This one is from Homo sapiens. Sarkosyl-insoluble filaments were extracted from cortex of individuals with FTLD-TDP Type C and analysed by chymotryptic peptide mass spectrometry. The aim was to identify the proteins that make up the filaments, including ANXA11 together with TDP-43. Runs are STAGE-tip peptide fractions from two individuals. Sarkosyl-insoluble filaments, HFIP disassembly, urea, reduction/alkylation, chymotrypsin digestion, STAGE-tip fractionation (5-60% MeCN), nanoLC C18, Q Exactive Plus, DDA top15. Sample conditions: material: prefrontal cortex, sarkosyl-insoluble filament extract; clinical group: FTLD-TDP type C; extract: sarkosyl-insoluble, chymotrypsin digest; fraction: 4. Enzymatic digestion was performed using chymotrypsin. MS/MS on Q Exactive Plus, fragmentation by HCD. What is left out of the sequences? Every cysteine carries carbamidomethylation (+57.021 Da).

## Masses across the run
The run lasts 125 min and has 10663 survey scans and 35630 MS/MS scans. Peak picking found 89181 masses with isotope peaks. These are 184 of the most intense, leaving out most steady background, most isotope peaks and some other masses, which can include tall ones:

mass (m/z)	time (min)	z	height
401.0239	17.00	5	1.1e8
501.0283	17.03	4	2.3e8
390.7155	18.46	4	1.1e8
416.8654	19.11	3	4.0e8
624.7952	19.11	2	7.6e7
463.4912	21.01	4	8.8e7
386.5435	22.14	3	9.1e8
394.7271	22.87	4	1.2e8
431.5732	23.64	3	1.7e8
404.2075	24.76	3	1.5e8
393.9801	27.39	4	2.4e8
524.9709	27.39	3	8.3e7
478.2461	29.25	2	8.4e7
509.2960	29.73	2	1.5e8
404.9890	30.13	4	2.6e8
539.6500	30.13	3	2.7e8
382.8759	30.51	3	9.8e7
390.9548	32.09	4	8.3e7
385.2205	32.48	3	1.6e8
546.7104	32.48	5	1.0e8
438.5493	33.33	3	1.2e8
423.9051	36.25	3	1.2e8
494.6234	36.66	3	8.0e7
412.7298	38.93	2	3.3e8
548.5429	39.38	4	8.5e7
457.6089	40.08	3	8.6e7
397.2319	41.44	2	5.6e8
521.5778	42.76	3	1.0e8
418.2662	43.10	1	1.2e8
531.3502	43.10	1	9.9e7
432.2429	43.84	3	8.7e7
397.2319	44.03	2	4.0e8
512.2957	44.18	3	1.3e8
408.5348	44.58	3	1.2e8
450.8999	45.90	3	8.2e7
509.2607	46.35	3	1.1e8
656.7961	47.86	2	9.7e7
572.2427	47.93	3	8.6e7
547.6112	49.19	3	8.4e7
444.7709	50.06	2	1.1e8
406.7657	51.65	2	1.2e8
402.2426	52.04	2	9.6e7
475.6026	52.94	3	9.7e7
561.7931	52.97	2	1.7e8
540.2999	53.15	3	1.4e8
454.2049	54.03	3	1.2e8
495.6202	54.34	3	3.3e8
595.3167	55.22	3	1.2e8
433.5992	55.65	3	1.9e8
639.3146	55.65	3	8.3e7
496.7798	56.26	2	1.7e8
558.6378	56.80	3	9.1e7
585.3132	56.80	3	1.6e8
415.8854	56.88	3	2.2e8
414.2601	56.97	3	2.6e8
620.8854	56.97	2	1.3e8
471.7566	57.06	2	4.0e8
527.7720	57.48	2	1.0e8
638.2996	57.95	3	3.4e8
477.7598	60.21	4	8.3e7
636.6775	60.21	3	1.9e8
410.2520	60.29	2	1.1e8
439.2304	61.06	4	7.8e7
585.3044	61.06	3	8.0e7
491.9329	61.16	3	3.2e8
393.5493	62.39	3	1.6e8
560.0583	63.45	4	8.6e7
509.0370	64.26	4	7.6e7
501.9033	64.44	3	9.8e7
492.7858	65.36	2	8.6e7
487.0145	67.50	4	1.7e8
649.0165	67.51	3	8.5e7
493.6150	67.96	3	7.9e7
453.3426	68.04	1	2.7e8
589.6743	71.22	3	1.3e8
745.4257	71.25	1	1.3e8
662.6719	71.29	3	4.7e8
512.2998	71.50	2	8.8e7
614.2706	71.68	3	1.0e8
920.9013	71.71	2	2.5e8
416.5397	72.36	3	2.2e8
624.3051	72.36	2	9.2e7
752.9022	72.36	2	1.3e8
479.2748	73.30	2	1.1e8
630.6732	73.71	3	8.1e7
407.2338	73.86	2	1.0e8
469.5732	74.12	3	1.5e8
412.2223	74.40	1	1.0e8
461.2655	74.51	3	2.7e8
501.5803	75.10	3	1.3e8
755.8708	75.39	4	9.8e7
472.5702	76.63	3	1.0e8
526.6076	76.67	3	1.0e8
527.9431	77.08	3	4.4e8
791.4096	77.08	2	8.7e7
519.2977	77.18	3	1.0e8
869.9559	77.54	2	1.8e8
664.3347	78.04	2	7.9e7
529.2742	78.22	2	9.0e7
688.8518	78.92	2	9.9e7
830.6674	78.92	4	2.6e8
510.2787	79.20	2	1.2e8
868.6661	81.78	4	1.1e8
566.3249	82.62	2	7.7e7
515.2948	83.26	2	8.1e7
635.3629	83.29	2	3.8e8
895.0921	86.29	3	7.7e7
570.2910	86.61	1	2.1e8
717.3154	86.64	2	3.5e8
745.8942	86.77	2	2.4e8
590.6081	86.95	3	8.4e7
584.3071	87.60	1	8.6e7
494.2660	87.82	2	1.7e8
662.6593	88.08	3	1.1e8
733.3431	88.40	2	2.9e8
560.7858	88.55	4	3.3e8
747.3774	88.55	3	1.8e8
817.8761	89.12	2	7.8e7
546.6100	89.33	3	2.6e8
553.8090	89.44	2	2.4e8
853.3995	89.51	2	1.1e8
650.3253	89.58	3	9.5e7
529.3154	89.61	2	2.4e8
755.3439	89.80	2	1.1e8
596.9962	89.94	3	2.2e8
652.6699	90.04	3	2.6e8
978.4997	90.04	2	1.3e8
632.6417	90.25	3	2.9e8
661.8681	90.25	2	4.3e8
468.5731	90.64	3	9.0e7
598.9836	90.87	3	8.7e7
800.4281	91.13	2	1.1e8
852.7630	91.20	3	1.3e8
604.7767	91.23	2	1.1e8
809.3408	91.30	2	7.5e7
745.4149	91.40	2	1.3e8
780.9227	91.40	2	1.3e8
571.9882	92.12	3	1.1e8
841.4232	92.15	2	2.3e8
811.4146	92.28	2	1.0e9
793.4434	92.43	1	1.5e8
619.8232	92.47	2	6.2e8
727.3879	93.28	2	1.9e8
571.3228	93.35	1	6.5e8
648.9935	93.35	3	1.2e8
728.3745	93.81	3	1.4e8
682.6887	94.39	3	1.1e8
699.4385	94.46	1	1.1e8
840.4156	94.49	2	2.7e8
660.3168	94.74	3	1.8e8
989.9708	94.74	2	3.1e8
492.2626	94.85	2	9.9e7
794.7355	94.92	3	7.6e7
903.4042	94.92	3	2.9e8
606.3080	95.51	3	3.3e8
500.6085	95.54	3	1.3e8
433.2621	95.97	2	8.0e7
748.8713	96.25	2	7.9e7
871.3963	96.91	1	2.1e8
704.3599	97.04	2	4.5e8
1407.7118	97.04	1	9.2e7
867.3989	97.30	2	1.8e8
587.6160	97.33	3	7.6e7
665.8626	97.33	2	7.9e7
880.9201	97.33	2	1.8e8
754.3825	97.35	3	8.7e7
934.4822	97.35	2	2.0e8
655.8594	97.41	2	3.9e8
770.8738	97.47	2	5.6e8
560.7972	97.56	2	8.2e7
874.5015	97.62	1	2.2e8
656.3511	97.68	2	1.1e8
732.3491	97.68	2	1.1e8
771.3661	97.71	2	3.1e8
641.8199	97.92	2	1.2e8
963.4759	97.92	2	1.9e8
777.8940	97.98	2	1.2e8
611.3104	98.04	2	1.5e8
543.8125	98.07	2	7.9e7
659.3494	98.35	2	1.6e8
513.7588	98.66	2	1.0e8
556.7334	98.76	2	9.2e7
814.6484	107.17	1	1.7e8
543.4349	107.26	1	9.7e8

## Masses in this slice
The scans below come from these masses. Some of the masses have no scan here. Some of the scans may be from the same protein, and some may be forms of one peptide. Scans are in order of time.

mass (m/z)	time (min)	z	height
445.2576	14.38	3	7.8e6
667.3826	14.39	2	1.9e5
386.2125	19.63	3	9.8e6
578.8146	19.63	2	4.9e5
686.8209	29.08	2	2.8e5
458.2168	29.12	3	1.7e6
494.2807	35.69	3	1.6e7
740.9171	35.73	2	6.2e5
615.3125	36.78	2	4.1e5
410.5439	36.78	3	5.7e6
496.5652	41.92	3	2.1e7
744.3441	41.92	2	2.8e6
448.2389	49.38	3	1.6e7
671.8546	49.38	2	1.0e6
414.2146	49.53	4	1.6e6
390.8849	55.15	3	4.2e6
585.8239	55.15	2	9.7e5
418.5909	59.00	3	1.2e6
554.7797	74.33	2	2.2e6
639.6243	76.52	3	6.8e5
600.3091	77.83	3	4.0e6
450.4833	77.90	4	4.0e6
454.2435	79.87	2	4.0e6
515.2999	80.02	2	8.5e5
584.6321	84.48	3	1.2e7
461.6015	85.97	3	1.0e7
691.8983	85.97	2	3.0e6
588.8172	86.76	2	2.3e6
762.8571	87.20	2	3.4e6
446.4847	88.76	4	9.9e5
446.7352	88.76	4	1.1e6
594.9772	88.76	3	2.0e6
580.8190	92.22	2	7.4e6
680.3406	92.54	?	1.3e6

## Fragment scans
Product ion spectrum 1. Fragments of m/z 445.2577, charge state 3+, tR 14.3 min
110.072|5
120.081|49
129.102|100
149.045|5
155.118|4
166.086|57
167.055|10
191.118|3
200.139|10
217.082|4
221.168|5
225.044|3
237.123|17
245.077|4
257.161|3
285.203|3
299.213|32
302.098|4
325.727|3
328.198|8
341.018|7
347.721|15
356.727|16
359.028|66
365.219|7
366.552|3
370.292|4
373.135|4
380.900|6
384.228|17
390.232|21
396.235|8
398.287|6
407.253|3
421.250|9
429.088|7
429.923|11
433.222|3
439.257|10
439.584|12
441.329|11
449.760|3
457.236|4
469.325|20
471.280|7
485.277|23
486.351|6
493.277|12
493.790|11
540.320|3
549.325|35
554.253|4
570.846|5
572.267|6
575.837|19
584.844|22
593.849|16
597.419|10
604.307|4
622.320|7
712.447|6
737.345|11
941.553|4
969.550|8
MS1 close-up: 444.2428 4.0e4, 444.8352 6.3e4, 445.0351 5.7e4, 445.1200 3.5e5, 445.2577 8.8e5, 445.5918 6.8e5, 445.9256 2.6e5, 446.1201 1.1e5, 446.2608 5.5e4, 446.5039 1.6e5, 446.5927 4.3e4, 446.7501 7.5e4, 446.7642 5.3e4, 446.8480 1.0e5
Best match: RKIAKDEGAKAF
Probability: 99%
Identified fragments:
- y1, 166.09
- F immonium, 120.08
- b10^2+, 549.33
- b5^2+, 299.21
- b9^2+, 485.28
- b11^2+, 584.84
- b4, 469.33
- b11-18^2+, 575.84
- y2, 237.12
- b6^2+, 356.73
- b6-18^2+, 347.72
- parent-17^3+, 439.58
- y5, 493.28
- y7, 737.35
- a4, 441.33
- parent-18^3+, 439.26
- b5, 597.42
- int(AK), 200.14
- b7^2+, 421.25
- b9, 969.55
- int(GAKA), 328.20
- y6, 622.32
- y3, 365.22
- b6, 712.45
- b3, 398.29
- int(DE-28), 217.08
- a9, 941.55
- int(DEG), 302.10
- int(DEGA), 373.14
- y6-18, 604.31
- a3, 370.29
- int(DE), 245.08
- b2, 285.20
- b10-18^2+, 540.32
- y8^2+, 433.22
- int(GAK), 257.16
- b8^2+, 449.76

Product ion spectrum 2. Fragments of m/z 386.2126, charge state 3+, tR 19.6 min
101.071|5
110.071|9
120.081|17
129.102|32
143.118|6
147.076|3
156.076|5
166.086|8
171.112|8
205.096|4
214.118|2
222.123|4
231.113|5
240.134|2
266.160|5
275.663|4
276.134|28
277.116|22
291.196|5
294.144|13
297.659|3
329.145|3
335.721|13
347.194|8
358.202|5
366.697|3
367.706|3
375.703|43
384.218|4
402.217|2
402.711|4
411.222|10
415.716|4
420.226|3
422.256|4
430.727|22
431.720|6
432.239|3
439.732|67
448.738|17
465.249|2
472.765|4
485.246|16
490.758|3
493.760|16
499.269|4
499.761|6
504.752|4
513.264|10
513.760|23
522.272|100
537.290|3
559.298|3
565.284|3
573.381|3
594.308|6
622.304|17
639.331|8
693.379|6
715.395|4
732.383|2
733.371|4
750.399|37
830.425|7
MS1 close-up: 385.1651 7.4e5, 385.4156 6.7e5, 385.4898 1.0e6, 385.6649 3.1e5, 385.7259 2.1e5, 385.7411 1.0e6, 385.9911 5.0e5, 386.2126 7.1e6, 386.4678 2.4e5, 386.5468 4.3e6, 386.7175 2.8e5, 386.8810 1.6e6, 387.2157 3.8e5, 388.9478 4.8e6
Best match: LGGVDRHKQF
Probability: 99%
Identified fragments:
- y9^2+, 522.27
- y2-18, 276.13
- y9-17^2+, 513.76
- y2-17, 277.12
- F immonium, 120.08
- y8-17^2+, 485.25
- y8^2+, 493.76
- y2, 294.14
- y9-18^2+, 513.26
- H immonium, 110.07
- y1, 166.09
- b2, 171.11
- y6, 830.43
- a2, 143.12
- Q immonium, 101.07
- y5^2+, 358.20
- y6^2+, 415.72
- y5, 715.40
- int(GGVD), 329.15
- int(DRHK), 537.29
- y4, 559.30
- int(GGV), 214.12
- y7^2+, 465.25

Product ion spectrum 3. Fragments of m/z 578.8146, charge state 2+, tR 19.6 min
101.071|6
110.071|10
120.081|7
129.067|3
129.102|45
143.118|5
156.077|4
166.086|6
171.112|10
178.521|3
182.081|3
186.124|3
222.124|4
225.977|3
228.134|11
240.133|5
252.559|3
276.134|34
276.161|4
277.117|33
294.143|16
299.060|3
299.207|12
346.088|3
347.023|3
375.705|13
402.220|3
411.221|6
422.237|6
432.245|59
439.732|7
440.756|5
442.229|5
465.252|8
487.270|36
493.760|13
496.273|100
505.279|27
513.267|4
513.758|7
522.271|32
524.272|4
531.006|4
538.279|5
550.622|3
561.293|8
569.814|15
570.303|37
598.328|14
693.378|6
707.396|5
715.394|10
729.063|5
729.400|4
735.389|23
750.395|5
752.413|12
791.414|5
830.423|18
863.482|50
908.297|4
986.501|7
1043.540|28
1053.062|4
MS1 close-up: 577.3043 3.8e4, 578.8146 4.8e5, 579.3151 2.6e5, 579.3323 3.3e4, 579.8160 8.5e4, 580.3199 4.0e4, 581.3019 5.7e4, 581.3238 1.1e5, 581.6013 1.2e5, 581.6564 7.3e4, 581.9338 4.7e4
Same neutral mass as scan 2, in a different charge state and at about the same time. Shared peaks include scan 2's b2, y1, y2, y5, y6, y7^2+, y8^2+ and y9^2+.
Best match: LGGVDRHKQF
Probability: 99%
Identified fragments:
- b9^2+, 496.27
- b8^2+, 432.25
- b8, 863.48
- parent-17^2+, 570.30
- b9-18^2+, 487.27
- y2-18, 276.13
- y2-17, 277.12
- y9^2+, 522.27
- y9, 1043.54
- b7, 735.39
- y6, 830.42
- y2, 294.14
- b6, 598.33
- y8^2+, 493.76
- b3, 228.13
- b2, 171.11
- H immonium, 110.07
- y5, 715.39
- y7^2+, 465.25
- F immonium, 120.08
- y9-17^2+, 513.76
- y1, 166.09
- Q immonium, 101.07
- y3, 422.24
- a2, 143.12
- a7, 707.40
- b5, 442.23
- y9-18^2+, 513.27

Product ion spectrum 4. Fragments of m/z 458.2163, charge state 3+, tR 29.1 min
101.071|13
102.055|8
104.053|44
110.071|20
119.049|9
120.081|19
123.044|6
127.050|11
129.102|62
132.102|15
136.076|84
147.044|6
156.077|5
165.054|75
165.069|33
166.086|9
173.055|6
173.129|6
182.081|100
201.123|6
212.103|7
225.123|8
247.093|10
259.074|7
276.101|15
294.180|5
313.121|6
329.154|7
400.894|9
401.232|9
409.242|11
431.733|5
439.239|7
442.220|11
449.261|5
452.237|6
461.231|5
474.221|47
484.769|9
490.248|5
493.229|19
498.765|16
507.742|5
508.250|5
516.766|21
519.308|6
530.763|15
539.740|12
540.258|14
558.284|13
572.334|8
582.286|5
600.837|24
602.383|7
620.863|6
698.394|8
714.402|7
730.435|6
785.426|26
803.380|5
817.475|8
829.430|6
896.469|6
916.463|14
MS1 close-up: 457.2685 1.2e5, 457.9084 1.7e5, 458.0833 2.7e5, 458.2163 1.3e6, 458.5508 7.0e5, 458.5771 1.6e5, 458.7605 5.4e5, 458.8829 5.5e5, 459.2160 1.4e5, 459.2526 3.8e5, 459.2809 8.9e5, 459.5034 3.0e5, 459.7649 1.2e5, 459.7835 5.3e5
Best match: M(ox)QSGRKGADIMY
Probability: 90%
Identified fragments:
- y1, 182.08
- Y immonium, 136.08
- b9^2+, 474.22
- M immonium, 104.05
- b10^2+, 530.76
- b2, 276.10
- Q immonium, 101.07
- b2-17, 259.07
- b2-64, 212.10
- y2, 313.12

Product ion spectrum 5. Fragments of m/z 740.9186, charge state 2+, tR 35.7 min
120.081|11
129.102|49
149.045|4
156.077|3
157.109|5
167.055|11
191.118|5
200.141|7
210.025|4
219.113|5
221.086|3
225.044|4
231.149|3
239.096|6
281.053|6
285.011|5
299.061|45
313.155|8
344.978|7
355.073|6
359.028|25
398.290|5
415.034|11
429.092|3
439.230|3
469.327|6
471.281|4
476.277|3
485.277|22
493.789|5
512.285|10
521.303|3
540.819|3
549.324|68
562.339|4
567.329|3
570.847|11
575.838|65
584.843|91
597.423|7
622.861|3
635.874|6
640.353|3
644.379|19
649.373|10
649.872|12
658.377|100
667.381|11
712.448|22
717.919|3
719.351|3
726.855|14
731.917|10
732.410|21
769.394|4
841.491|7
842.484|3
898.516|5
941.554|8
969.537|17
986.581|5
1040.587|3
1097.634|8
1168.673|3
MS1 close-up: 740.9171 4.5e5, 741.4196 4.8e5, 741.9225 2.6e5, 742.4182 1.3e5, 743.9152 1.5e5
Relative to scan 1, the neutral mass is about 147.07 Da heavier. Recurring here: that scan's b3, b4, b5, b6, b9, b9^2+, b10^2+ and b11^2+. Moved by the same mass: scan 1's y1 to 313.16 (y2 here), y3 to 512.29 (y4 here), y5 to 640.35 (y6 here), y6 to 769.39 (y7 here).
Best match: RKIAKDEGAKAFF
Probability: 99%
Identified fragments:
- b12^2+, 658.38
- b11^2+, 584.84
- b10^2+, 549.32
- b11-18^2+, 575.84
- b9^2+, 485.28
- b6, 712.45
- parent-17^2+, 732.41
- b9, 969.54
- b12-17^2+, 649.87
- F immonium, 120.08
- b12-18^2+, 649.37
- parent-18^2+, 731.92
- y4, 512.29
- b10, 1097.63
- y2, 313.16
- a9, 941.55
- b7, 841.49
- b5, 597.42
- int(AK), 200.14
- b4, 469.33
- b8, 898.52
- int(AF-28), 191.12
- b3, 398.29
- int(AF), 219.11
- y7, 769.39
- y6, 640.35
- b10-17^2+, 540.82
- b11, 1168.67
- b9-18^2+, 476.28

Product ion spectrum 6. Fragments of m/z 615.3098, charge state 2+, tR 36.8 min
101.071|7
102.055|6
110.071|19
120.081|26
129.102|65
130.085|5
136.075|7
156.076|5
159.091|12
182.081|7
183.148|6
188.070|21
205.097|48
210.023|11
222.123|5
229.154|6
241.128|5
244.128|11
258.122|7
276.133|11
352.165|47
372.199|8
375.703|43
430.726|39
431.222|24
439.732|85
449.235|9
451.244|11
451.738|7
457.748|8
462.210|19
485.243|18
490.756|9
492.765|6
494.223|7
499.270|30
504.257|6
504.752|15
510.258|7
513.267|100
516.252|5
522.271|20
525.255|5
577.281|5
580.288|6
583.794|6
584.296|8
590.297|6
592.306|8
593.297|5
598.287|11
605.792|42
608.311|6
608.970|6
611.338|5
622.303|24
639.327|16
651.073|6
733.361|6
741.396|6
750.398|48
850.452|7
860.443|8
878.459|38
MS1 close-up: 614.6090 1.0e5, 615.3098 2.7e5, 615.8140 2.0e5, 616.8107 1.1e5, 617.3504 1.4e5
Best match: GGVDRHKQFW
Probability: 99%
Identified fragments:
- b9^2+, 513.27
- b8^2+, 439.73
- b7, 750.40
- y1, 205.10
- y2, 352.17
- b7^2+, 375.70
- b8-18^2+, 430.73
- b8, 878.46
- F immonium, 120.08
- b8-17^2+, 431.22
- b6, 622.30
- H immonium, 110.07
- y3-18, 462.21
- b5, 485.24
- b9-17^2+, 504.75
- W immonium, 159.09
- int(QF), 276.13
- y6^2+, 451.24
- b8-18, 860.44
- Q immonium, 101.07
- b9-18^2+, 504.26
- y4, 608.31

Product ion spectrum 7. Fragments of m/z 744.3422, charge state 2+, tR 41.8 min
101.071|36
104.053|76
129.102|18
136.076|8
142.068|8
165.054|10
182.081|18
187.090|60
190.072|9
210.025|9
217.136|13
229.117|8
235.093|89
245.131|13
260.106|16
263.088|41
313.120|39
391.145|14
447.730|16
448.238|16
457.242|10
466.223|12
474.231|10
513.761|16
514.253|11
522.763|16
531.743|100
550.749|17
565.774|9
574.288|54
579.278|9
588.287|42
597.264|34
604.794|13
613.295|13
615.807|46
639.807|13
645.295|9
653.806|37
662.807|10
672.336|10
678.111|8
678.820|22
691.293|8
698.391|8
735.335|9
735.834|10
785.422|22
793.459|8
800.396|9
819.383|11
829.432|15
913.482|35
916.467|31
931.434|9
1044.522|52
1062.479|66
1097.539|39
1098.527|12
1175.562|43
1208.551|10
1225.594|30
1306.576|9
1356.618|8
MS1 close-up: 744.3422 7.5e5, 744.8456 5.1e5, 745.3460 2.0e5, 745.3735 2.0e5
Compared with scan 4, this peptide measures about 115.04 Da heavier. Recurring here: that scan's y1 and y2. Shifted by that mass, divided by the ion's charge: that scan's b2 to 391.15 (b3 here), b9^2+ to 531.74 (b10^2+ here), b10^2+ to 588.29 (b11^2+ here).
Best match: MMQSGRKGADIMY
Probability: 99%
Identified fragments:
- b10^2+, 531.74
- a2, 235.09
- M immonium, 104.05
- b10, 1062.48
- b11, 1175.56
- b11^2+, 588.29
- b2, 263.09
- y2, 313.12
- y10, 1097.54
- b12^2+, 653.81
- Q immonium, 101.07
- y11, 1225.59
- y12^2+, 678.82
- y1, 182.08
- int(MQ), 260.11
- b3, 391.15
- y11^2+, 613.30
- int(IM-28), 217.14
- int(IM), 245.13
- y11-17^2+, 604.79
- b7, 819.38
- parent-17^2+, 735.83
- b9^2+, 474.23
- parent-18^2+, 735.34
- b12-17^2+, 645.30
- b11-18^2+, 579.28
- int(DI), 229.12
- y12, 1356.62
- Y immonium, 136.08
- b6, 691.29

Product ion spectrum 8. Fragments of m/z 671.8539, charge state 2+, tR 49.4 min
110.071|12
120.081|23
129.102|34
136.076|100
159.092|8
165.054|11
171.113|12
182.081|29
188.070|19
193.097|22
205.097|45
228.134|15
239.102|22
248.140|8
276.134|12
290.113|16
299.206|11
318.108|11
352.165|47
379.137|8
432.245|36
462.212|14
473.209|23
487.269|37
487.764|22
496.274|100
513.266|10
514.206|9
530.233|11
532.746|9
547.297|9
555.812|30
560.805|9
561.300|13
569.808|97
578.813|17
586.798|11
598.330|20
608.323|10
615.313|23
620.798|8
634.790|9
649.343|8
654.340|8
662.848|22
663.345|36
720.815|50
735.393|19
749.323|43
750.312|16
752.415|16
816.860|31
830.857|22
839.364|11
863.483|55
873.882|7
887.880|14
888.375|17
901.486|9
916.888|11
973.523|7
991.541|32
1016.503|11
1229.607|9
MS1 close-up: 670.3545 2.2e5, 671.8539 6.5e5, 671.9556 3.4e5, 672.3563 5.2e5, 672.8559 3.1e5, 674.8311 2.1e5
Compared with scan 6, this peptide measures about 113.09 Da heavier. Shared peaks include scan 6's y1, y2 and y4. Moved by the same mass, divided by the ion's charge: scan 6's b5 to 598.33 (b6 here), b6 to 735.39 (b7 here), b7 to 863.48 (b8 here), b7^2+ to 432.25 (b8^2+ here), b8 to 991.54 (b9 here).
Best match: LGGVDRHKQFW
Probability: 99%
Identified fragments:
- b9^2+, 496.27
- b10^2+, 569.81
- b8, 863.48
- y2, 352.17
- y1, 205.10
- b9-18^2+, 487.27
- b8^2+, 432.25
- parent-17^2+, 663.35
- b9, 991.54
- y10^2+, 615.31
- F immonium, 120.08
- b9-17^2+, 487.76
- parent-18^2+, 662.85
- b6, 598.33
- b7, 735.39
- b3, 228.13
- y3-18, 462.21
- b10-17^2+, 561.30
- int(QF), 276.13
- H immonium, 110.07
- b2, 171.11
- y9^2+, 586.80
- y7, 1016.50
- y4, 608.32
- y10, 1229.61
- b10-18^2+, 560.81
- int(QF-28), 248.14
- W immonium, 159.09
- b9-18, 973.52

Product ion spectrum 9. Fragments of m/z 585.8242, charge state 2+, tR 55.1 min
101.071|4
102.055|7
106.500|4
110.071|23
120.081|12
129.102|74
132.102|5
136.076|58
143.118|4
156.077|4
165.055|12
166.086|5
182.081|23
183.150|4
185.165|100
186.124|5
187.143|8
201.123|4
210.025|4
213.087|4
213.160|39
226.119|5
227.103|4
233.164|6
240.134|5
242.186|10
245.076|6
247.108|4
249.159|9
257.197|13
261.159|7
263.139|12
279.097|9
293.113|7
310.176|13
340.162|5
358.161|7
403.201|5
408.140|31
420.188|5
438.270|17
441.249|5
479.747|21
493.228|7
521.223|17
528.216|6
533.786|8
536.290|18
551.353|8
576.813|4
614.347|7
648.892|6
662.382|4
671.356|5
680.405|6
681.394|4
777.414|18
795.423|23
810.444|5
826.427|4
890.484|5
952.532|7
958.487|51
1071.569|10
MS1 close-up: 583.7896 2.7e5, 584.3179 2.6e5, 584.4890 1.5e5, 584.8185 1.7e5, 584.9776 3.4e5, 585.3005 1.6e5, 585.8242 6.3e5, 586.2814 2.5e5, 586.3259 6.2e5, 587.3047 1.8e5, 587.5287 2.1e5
Best match: VLYDEIKKY
Probability: 99%
Identified fragments:
- a2, 185.17
- Y immonium, 136.08
- y7, 958.49
- b2, 213.16
- int(YDE), 408.14
- y6, 795.42
- y1, 182.08
- y7^2+, 479.75
- y6-18, 777.41
- y8^2+, 536.29
- int(LYDE), 521.22
- y3, 438.27
- int(KK), 257.20
- y2, 310.18
- int(IK), 242.19
- y8, 1071.57
- int(YD), 279.10
- y4, 551.35
- int(DEI), 358.16
- E immonium, 102.06
- int(DE), 245.08
- parent-18^2+, 576.81
- y5-18, 662.38

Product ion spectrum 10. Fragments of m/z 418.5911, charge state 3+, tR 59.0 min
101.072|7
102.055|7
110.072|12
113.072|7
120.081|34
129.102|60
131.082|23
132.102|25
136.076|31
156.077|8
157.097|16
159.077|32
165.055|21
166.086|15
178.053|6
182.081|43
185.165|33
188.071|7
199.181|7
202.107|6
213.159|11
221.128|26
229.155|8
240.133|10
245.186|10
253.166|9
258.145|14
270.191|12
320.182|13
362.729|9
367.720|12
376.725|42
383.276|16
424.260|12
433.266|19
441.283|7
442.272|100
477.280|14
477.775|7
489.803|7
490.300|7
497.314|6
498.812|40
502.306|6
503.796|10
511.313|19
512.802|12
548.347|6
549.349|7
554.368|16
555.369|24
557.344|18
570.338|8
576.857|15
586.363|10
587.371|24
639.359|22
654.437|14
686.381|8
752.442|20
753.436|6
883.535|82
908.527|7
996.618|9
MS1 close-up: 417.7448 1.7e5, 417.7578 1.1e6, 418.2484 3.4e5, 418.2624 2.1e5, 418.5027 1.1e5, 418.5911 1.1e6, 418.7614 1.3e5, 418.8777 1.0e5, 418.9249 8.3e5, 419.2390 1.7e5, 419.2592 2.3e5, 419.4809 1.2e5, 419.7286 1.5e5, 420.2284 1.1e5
Best match: TGVLPERQKLL
Probability: 99%
Identified fragments:
- y7^2+, 442.27
- y7, 883.54
- y8^2+, 498.81
- b2, 159.08
- y1, 132.10
- a2, 131.08
- int(PERQK), 639.36
- int(PERQKL), 752.44
- y7-18^2+, 433.27
- y10^2+, 576.86
- b3, 258.15
- y2, 245.19
- b3-18, 240.13
- y8, 996.62
- Q immonium, 101.07
- y8-17^2+, 490.30
- y8-18^2+, 489.80
- E immonium, 102.06
- y9^2+, 548.35

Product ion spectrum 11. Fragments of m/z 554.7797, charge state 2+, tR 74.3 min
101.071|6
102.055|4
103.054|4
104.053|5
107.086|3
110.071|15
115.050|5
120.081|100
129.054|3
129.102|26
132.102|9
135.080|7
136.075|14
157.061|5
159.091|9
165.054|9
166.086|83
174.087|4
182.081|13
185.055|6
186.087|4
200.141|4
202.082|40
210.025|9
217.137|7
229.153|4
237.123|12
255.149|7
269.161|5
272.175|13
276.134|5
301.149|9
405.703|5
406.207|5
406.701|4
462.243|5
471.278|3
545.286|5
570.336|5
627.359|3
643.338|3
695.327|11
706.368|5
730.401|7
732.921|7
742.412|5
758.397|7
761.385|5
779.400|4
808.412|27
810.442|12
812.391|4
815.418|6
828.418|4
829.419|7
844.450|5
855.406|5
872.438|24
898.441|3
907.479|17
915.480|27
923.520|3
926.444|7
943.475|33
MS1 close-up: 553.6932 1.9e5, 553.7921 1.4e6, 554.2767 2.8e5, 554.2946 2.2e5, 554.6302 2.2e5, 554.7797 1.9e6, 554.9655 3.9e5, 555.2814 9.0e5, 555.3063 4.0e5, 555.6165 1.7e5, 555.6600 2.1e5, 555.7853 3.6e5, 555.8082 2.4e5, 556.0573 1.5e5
Best match: SNVLRGMGGAF
Probability: 99%
Identified fragments:
- F immonium, 120.08
- y1, 166.09
- b2, 202.08
- b10, 943.48
- a10, 915.48
- y8, 808.41
- b9, 872.44
- y9, 907.48
- y2, 237.12
- y7, 695.33
- b3, 301.15
- b7, 758.40
- b10-17, 926.44
- a7, 730.40
- b8, 815.42
- b2-17, 185.06
- b5, 570.34
- M immonium, 104.05
- b9-17, 855.41
- int(GG), 115.05
- y3-18, 276.13
- int(GGA), 186.09
- a2, 174.09
- b6, 627.36

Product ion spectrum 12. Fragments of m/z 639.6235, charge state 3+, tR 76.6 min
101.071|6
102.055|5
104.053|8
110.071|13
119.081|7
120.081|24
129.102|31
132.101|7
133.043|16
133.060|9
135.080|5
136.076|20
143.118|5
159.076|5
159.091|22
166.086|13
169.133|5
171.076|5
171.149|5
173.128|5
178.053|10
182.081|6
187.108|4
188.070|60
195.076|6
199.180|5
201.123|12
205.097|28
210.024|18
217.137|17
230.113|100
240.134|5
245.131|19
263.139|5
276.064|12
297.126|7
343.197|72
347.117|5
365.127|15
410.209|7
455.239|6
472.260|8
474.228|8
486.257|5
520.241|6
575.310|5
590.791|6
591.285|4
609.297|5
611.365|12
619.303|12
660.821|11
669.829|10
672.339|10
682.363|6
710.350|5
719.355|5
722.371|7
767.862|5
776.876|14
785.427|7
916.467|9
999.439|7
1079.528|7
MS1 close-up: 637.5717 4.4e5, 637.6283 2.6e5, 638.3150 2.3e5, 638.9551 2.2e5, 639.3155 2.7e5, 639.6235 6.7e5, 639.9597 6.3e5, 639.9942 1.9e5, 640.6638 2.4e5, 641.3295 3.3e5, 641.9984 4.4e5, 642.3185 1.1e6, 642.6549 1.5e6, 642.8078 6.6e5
Best match: SGRKGADIMYTGTVDCW
Probability: 99%
Identified fragments:
- y1, 205.10
- W immonium, 159.09
- Y immonium, 136.08
- C(cam) immonium, 133.04
- y2, 365.13
- b15^2+, 776.88
- b12^2+, 619.30
- b13-18^2+, 660.82
- b7, 672.34
- b13^2+, 669.83
- b9, 916.47
- M immonium, 104.05
- b10, 1079.53
- b8, 785.43
- b11^2+, 590.79
- b14^2+, 719.36
- b15-18^2+, 767.86
- y2-18, 347.12
- b14-18^2+, 710.35

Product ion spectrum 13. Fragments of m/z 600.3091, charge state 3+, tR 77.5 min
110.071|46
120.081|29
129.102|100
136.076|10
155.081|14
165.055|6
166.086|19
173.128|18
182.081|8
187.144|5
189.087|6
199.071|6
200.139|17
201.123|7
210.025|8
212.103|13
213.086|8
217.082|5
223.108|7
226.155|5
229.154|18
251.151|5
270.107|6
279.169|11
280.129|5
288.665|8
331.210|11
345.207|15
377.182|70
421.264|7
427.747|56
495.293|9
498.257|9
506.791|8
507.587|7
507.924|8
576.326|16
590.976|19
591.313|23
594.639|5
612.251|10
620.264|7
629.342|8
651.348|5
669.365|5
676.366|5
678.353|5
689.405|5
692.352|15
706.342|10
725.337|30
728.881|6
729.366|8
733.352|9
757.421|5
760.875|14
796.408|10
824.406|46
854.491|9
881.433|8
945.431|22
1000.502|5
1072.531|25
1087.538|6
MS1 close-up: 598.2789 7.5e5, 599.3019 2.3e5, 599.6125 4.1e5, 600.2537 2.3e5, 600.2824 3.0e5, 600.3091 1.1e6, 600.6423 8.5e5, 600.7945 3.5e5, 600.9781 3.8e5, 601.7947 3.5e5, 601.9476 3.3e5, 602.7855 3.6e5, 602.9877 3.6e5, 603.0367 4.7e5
Best match: DTAKGM(ox)LPDPKNVHIF
Probability: 99%
Identified fragments:
- y7^2+, 427.75
- H immonium, 110.07
- F immonium, 120.08
- b9, 945.43
- y1, 166.09
- int(PKNVH), 576.33
- b13^2+, 692.35
- b14^2+, 760.88
- y2, 279.17
- b7, 733.35
- y7, 854.49
- b9-64, 881.43
- y5, 629.34
- b6, 620.26
- b2-18, 199.07
- a2, 189.09
- b3-18, 270.11
- b2, 217.08
- y6, 757.42
- int(PKNVHI), 689.41
- parent-17^3+, 594.64
- int(PDPKNV), 651.35

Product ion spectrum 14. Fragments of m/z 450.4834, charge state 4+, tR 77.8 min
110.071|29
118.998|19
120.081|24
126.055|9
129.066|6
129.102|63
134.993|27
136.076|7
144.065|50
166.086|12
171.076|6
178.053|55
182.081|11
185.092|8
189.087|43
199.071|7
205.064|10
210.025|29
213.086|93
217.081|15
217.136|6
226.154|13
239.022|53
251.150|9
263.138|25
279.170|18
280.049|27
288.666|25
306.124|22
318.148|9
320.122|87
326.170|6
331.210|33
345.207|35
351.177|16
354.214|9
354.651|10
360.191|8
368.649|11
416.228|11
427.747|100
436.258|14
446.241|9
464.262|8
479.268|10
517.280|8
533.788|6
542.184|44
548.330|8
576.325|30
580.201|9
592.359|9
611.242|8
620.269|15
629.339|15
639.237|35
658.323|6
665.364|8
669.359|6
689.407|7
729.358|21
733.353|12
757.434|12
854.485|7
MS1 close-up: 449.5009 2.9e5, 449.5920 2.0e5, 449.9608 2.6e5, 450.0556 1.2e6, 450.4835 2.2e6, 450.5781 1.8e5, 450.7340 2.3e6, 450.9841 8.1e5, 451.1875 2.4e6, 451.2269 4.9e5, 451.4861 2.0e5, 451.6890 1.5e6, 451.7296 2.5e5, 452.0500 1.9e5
The same neutral mass as scan 13, in a different charge state and at about the same time. Recurring here: that scan's b6, b7, y1, y2, y5, y6, y7 and y7^2+.
Best match: DTAKGM(ox)LPDPKNVHIF
Probability: 99%
Identified fragments:
- y7^2+, 427.75
- a2, 189.09
- int(PKNVH), 576.33
- H immonium, 110.07
- F immonium, 120.08
- y2, 279.17
- int(NVH), 351.18
- b6, 620.27
- b2, 217.08
- y5, 629.34
- y1, 166.09
- b7, 733.35
- y6, 757.43
- y3, 416.23
- int(KNVH), 479.27
- int(KGM(ox)L), 446.24
- int(GM(ox)L), 318.15
- int(NVHI), 464.26
- b2-18, 199.07
- int(PKNVHI), 689.41
- y7, 854.49
- y9^2+, 533.79
- int(LPD), 326.17
- b7-64, 669.36

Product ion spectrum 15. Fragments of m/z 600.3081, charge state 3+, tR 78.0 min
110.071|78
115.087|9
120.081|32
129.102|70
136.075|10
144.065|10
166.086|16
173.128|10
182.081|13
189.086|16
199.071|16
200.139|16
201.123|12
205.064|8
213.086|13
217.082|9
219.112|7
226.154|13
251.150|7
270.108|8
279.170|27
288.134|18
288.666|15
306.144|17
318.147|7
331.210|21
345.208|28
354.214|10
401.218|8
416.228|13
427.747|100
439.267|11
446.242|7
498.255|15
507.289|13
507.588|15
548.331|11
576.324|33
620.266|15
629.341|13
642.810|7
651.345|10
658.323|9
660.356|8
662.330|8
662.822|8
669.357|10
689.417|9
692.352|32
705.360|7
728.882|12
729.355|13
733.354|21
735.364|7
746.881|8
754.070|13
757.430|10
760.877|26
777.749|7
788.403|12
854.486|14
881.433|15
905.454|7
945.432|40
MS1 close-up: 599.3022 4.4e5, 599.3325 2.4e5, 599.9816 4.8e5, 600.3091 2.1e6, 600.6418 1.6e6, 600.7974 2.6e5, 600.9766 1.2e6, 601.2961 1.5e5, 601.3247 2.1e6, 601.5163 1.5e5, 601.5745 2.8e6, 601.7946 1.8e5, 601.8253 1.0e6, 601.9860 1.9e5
The same neutral mass as scan 14, in a different charge state and at about the same time. Recurring here: scan 14's b7, y1, y2, y3, y5, y6, y7 and y7^2+.
Best match: DTAKGM(ox)LPDPKNVHIF
Probability: 99%
Identified fragments:
- y7^2+, 427.75
- H immonium, 110.07
- b9, 945.43
- int(PKNVH), 576.32
- F immonium, 120.08
- b13^2+, 692.35
- y2, 279.17
- b14^2+, 760.88
- b7, 733.35
- int(AK), 200.14
- b2-18, 199.07
- y1, 166.09
- a2, 189.09
- b9-64, 881.43
- b6, 620.27
- y7, 854.49
- int(PK), 226.15
- int(PD), 213.09
- y5, 629.34
- y3, 416.23
- int(PKNV), 439.27
- b7-64, 669.36
- int(PDPKNV), 651.35
- y6, 757.43
- b2, 217.08
- b3-18, 270.11
- int(GM(ox)), 205.06
- int(HI), 251.15
- int(KGM(ox)L), 446.24
- b12^2+, 642.81
- int(GM(ox)L), 318.15
- a7, 705.36

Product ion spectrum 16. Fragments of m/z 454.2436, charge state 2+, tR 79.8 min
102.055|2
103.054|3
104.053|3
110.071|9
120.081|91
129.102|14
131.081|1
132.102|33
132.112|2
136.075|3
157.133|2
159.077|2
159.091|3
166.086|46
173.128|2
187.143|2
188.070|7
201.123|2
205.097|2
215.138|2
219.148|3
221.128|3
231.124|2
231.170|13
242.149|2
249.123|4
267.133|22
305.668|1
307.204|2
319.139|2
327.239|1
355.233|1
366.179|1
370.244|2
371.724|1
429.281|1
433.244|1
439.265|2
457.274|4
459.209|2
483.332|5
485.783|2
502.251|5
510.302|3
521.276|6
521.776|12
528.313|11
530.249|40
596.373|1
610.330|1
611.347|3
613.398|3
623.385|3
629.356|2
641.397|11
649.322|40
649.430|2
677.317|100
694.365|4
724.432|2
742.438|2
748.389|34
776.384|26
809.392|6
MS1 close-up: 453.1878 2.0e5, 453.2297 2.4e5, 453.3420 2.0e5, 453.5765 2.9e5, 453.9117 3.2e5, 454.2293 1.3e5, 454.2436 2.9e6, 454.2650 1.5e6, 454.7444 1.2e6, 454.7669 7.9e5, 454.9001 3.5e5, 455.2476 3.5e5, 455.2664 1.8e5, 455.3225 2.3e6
Best match: RGMGGAFVL
Probability: 90%
Identified fragments:
- b7, 677.32
- F immonium, 120.08
- a7, 649.32
- b6, 530.25
- a8, 748.39
- y1, 132.10
- b8, 776.38
- y2, 231.17
- a6, 502.25
- M immonium, 104.05
- b5, 459.21

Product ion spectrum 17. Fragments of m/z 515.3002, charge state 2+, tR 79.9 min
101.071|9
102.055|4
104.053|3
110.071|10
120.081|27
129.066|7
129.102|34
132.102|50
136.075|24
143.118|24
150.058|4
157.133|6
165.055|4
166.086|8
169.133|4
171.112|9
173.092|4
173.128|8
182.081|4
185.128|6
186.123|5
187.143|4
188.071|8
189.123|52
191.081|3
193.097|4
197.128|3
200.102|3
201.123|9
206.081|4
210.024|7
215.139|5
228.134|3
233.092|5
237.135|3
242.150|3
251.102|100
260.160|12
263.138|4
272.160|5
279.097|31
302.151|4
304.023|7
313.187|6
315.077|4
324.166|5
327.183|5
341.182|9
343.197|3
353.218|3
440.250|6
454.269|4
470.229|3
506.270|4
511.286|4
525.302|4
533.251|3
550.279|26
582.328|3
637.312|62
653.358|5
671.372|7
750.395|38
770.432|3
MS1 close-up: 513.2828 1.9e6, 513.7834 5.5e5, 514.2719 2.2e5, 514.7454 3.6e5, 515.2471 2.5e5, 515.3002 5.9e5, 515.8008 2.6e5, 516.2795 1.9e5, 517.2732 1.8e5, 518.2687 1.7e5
Best match: IAQSVTAVAGL
Probability: 99%
Identified fragments:
- y2, 189.12
- y1, 132.10
- y3, 260.16
- y2-18, 171.11
- Q immonium, 101.07
- b7, 671.37
- b2, 185.13
- b3, 313.19
- a2, 157.13
- b7-18, 653.36
- int(VTA), 272.16
- int(VAG), 228.13
- y3-18, 242.15
- b6-18, 582.33
- int(TAVA), 343.20

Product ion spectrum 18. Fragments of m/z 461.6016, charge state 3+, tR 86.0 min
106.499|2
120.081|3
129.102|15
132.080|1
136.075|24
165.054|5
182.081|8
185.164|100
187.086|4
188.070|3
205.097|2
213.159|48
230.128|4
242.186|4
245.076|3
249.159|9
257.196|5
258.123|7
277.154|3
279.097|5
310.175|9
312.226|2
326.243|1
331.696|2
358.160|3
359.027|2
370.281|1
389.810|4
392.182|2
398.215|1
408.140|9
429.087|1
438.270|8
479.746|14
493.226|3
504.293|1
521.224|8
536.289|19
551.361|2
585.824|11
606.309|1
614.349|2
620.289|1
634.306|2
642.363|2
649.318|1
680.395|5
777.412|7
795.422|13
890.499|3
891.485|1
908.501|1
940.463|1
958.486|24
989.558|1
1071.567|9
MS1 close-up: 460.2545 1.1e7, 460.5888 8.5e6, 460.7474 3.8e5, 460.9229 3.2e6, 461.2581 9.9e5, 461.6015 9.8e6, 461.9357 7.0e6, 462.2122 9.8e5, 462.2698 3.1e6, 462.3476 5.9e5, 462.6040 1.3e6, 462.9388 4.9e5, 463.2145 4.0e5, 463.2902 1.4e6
Relative to scan 9, the neutral mass is about 212.15 Da heavier. Recurring here: scan 9's y1, y2, y3, y6, y7, y7^2+, y8 and y8^2+.
Best match: VLVLYDEIKKY
Probability: 99%
Identified fragments:
- a2, 185.16
- b2, 213.16
- Y immonium, 136.08
- y7, 958.49
- y8^2+, 536.29
- y7^2+, 479.75
- y6, 795.42
- y9^2+, 585.82
- y8, 1071.57
- int(LY-28), 249.16
- y2, 310.18
- int(YDE), 408.14
- y3, 438.27
- int(LYDE), 521.22
- y1, 182.08
- y6-18, 777.41
- int(KK), 257.20
- int(YD), 279.10
- y5, 680.40
- int(IK), 242.19
- int(DE), 245.08
- int(DEI), 358.16
- int(LY), 277.15
- int(LYD), 392.18
- y10^2+, 642.36
- b3, 312.23
- y5-18^2+, 331.70
- y6^2+, 398.22
- int(LVL), 326.24
- int(IKK), 370.28

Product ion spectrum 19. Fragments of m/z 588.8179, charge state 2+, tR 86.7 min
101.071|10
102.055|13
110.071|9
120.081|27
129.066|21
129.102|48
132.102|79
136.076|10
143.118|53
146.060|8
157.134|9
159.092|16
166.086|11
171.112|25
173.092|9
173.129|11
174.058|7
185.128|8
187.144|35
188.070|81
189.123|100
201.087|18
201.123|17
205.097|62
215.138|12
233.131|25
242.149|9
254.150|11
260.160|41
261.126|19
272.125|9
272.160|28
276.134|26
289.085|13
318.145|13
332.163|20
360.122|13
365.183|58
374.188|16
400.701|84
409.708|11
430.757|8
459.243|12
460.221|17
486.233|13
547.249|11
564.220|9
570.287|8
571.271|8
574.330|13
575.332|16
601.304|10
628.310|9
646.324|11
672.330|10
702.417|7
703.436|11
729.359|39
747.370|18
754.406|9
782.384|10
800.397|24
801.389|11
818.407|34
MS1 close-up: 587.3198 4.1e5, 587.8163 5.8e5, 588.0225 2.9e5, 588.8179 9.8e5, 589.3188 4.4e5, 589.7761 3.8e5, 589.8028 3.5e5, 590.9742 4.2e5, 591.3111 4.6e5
Against scan 17, this peptide measures about 147.04 Da heavier. The peaks in common include scan 17's y1, y2 and y3. Shifted by that mass: scan 17's b2 to 332.16 (b3 here), b3 to 460.22 (b4 here), b7 to 818.41 (b8 here).
Best match: M(ox)IAQSVTAVAGL
Probability: 99%
Identified fragments:
- y2, 189.12
- y1, 132.10
- y3, 260.16
- b7-18, 729.36
- b8, 818.41
- int(VTA), 272.16
- a2, 233.13
- y2-18, 171.11
- b8-18, 800.40
- b3, 332.16
- b2, 261.13
- b7, 747.37
- b4, 460.22
- b6, 646.32
- int(VTA-18), 254.15
- b5, 547.25
- Q immonium, 101.07
- y3-18, 242.15
- b6-18, 628.31
- b8-64, 754.41

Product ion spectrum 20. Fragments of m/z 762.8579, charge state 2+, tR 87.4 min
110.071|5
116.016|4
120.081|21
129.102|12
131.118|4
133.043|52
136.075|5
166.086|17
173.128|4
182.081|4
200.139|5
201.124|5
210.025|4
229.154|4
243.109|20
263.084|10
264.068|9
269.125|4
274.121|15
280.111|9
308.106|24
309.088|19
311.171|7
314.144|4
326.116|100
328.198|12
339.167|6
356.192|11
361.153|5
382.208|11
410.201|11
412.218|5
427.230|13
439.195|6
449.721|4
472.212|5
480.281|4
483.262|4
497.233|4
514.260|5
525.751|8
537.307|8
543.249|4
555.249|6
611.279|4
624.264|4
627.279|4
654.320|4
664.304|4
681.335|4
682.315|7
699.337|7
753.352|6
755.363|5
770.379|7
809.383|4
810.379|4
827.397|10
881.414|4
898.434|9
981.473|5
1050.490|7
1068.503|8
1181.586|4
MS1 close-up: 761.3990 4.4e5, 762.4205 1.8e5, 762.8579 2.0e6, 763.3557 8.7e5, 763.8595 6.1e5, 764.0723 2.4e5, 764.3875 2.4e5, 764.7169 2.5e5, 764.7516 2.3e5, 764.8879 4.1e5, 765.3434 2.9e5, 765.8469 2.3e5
Best match: AGNLASGGAAGATSLCF
Probability: 99%
Identified fragments:
- y2, 326.12
- C(cam) immonium, 133.04
- y2-18, 308.11
- F immonium, 120.08
- b3, 243.11
- y1, 166.09
- int(LC), 274.12
- b5, 427.23
- a4, 328.20
- b4, 356.19
- b5-17, 410.20
- b11, 827.40
- b12, 898.43
- b14-18, 1068.50
- b10, 770.38
- b9-17, 682.32
- b9, 699.34
- b10-17, 753.35
- y3, 439.20
- b4-17, 339.17
- int(SL), 201.12
- b13-18, 981.47
- int(SLC), 361.15
- b6, 514.26
- b8-17, 611.28
- y5, 627.28
- b12-17, 881.41
- b6-17, 497.23
- b15-18, 1181.59
- int(SL-28), 173.13
- b11-17, 810.38
- b11-18, 809.38
- b9-18, 681.34

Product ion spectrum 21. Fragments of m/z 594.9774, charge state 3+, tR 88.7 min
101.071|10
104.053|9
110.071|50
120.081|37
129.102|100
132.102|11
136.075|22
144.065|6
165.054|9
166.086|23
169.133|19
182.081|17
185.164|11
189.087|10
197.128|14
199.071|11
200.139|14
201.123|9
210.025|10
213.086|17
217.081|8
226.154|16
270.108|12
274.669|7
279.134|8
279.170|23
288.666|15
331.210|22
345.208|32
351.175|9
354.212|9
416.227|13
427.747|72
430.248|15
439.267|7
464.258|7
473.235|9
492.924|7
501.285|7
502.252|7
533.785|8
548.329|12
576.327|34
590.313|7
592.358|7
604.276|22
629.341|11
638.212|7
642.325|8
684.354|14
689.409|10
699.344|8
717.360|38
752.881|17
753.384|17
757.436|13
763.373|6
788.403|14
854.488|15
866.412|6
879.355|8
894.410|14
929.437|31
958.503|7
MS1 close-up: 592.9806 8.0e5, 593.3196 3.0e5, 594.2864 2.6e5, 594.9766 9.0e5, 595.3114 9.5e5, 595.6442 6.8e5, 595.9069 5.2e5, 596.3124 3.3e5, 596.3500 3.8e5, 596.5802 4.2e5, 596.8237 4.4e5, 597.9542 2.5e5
Relative to scan 15, this peptide measures about 15.99 Da lighter. Shared peaks include scan 15's b2, y1, y2, y3, y5, y6, y7 and y7^2+. Moved by the same mass, divided by the ion's charge: scan 15's b6 to 604.28, b7 to 717.36, b9 to 929.44, b13^2+ to 684.35, b14^2+ to 752.88.
Best match: DTAKGMLPDPKNVHIF
Probability: 99%
Identified fragments:
- y7^2+, 427.75
- H immonium, 110.07
- b7, 717.36
- F immonium, 120.08
- int(PKNVH), 576.33
- b9, 929.44
- y1, 166.09
- y2, 279.17
- b6, 604.28
- b14^2+ isotope, 753.38
- b14^2+, 752.88
- int(PD), 213.09
- int(PK), 226.15
- int(KGML), 430.25
- y7, 854.49
- int(AK), 200.14
- b13^2+, 684.35
- y3, 416.23
- y6, 757.44
- b3-18, 270.11
- y5, 629.34
- b2-18, 199.07
- a2, 189.09
- int(PKNVHI), 689.41
- int(NVH), 351.18
- b5, 473.24
- M immonium, 104.05
- b7-18, 699.34
- b2, 217.08
- y9^2+, 533.79
- int(PKNV), 439.27
- int(NVHI), 464.26

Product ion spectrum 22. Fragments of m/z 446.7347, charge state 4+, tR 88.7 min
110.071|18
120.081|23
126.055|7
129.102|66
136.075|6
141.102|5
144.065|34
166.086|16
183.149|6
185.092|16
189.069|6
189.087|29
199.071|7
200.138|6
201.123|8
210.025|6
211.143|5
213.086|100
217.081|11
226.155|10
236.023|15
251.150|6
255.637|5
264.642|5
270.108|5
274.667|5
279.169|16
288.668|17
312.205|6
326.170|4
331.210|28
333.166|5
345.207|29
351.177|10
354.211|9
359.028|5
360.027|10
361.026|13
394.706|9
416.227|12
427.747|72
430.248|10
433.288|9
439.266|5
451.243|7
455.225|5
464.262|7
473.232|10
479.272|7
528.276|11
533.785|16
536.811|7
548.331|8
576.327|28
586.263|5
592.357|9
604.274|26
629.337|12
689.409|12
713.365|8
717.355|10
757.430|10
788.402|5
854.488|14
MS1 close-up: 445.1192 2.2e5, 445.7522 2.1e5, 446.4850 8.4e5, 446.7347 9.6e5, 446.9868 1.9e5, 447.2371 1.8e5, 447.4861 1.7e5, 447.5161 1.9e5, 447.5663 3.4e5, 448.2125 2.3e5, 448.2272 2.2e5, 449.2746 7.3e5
Best match: DTAKGMLPDPKNVHIF picked at isotope +1
Probability: 99%
Identified fragments:
- y7^2+, 427.75
- a2, 189.09
- int(PKNVH), 576.33
- b6, 604.27
- F immonium, 120.08
- H immonium, 110.07
- y1, 166.09
- y2, 279.17
- y9^2+, 533.79
- y7, 854.49
- int(PKNVHI), 689.41
- y5, 629.34
- y3, 416.23
- b2, 217.08
- b5, 473.23
- y6, 757.43
- b7, 717.36
- int(KGML), 430.25
- int(NVH), 351.18
- int(NVHI), 464.26
- int(KNVH), 479.27
- b2-18, 199.07
- b5-18, 455.23
- b6-18, 586.26
- b3-18, 270.11
- int(PKNV), 439.27
- int(LPD), 326.17

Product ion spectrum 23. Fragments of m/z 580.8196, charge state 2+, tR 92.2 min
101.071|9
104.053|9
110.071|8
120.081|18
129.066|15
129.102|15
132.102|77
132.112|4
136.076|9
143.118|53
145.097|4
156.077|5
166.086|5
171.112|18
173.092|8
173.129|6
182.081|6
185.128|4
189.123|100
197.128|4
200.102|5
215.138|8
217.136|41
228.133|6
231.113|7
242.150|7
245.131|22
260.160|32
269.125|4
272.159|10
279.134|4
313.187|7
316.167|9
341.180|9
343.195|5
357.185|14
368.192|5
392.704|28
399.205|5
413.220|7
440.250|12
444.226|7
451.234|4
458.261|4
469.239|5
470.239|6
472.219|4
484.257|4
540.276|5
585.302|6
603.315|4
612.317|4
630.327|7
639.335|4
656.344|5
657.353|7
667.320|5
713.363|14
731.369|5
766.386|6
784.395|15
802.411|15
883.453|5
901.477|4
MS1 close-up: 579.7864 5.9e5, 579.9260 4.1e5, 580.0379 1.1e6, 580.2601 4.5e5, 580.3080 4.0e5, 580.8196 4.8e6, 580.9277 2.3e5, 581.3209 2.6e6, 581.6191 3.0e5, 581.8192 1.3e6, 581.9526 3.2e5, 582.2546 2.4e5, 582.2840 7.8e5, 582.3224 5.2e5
Compared with scan 19, this peptide measures about 16.00 Da lighter. Recurring here: scan 19's y1, y2 and y3. Moved by the same mass: scan 19's b2 to 245.13, b3 to 316.17, b4 to 444.23, b6 to 630.33, b7 to 731.37.
Best match: MIAQSVTAVAGL
Probability: 99%
Identified fragments:
- y2, 189.12
- y1, 132.10
- a2, 217.14
- y3, 260.16
- b2, 245.13
- y2-18, 171.11
- b8, 802.41
- b8-18, 784.40
- int(AG), 129.07
- b7-18, 713.36
- int(VTA), 272.16
- Q immonium, 101.07
- b3, 316.17
- M immonium, 104.05
- int(TA), 173.09
- b4, 444.23
- y3-18, 242.15
- b6, 630.33
- int(IAQ), 313.19
- int(VAG), 228.13
- int(TAVA), 343.20
- b7, 731.37
- int(AQ), 200.10
- b6-18, 612.32
- b9, 901.48
- int(IA), 185.13
- int(TA-28), 145.10

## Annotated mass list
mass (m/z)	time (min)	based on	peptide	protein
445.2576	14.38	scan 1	RKIAKDEGAKAF	SLC25A4
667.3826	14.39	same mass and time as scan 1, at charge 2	RKIAKDEGAKAF	SLC25A4
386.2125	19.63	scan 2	LGGVDRHKQF	SLC25A4
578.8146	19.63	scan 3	LGGVDRHKQF	SLC25A4
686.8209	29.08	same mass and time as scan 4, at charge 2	M(ox)QSGRKGADIMY	SLC25A4 (or a close relative)
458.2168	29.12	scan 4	M(ox)QSGRKGADIMY	SLC25A4 (or a close relative)
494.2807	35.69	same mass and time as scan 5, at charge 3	RKIAKDEGAKAFF	SLC25A4
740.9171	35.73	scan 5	RKIAKDEGAKAFF	SLC25A4
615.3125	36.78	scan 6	GGVDRHKQFW	SLC25A4
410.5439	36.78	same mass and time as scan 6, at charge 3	GGVDRHKQFW	SLC25A4
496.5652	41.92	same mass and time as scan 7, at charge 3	MMQSGRKGADIMY	SLC25A4 (or a close relative)
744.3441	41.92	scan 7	MMQSGRKGADIMY	SLC25A4 (or a close relative)
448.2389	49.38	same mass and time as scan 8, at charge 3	LGGVDRHKQFW	SLC25A4
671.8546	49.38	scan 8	LGGVDRHKQFW	SLC25A4
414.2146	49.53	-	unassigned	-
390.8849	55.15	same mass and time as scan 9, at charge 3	VLYDEIKKY	SLC25A4 (or a close relative)
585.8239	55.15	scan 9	VLYDEIKKY	SLC25A4 (or a close relative)
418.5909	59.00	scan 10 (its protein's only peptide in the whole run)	TGVLPERQKLL	UBLCP1 (rests on one peptide)
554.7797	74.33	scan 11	SNVLRGMGGAF	SLC25A4 (or a close relative)
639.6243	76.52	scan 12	SGRKGADIMYTGTVDCW	SLC25A4 (or a close relative)
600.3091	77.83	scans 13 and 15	DTAKGM(ox)LPDPKNVHIF	SLC25A4
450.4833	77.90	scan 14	DTAKGM(ox)LPDPKNVHIF	SLC25A4
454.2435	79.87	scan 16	RGMGGAFVL	SLC25A4 (or a close relative)
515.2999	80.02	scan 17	IAQSVTAVAGL	SLC25A4
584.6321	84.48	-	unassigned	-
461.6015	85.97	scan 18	VLVLYDEIKKY	SLC25A4 (or a close relative)
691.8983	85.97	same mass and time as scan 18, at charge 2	VLVLYDEIKKY	SLC25A4 (or a close relative)
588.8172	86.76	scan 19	M(ox)IAQSVTAVAGL	SLC25A4
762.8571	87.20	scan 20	AGNLASGGAAGATSLCF	SLC25A4 (or a close relative)
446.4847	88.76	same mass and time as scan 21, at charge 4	DTAKGMLPDPKNVHIF	SLC25A4
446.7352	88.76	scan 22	DTAKGMLPDPKNVHIF picked at isotope +1	SLC25A4
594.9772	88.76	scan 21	DTAKGMLPDPKNVHIF	SLC25A4
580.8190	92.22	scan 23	MIAQSVTAVAGL	SLC25A4
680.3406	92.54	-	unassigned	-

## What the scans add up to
- Scans 1, 2, 3, 4, 5, 6, 7, 8, 9, 11, 12, 13, 14, 15, 16, 17, 18, 19, 20, 21, 22 and 23: 16 peptides of ADP/ATP translocase 1 (SLC25A4, P12235). These scans cover residues 100-110, 114-130, 196-211, 215-226, 239-271 and 276-297 of its 298 residues. 8 of the peptides could also come from a close relative.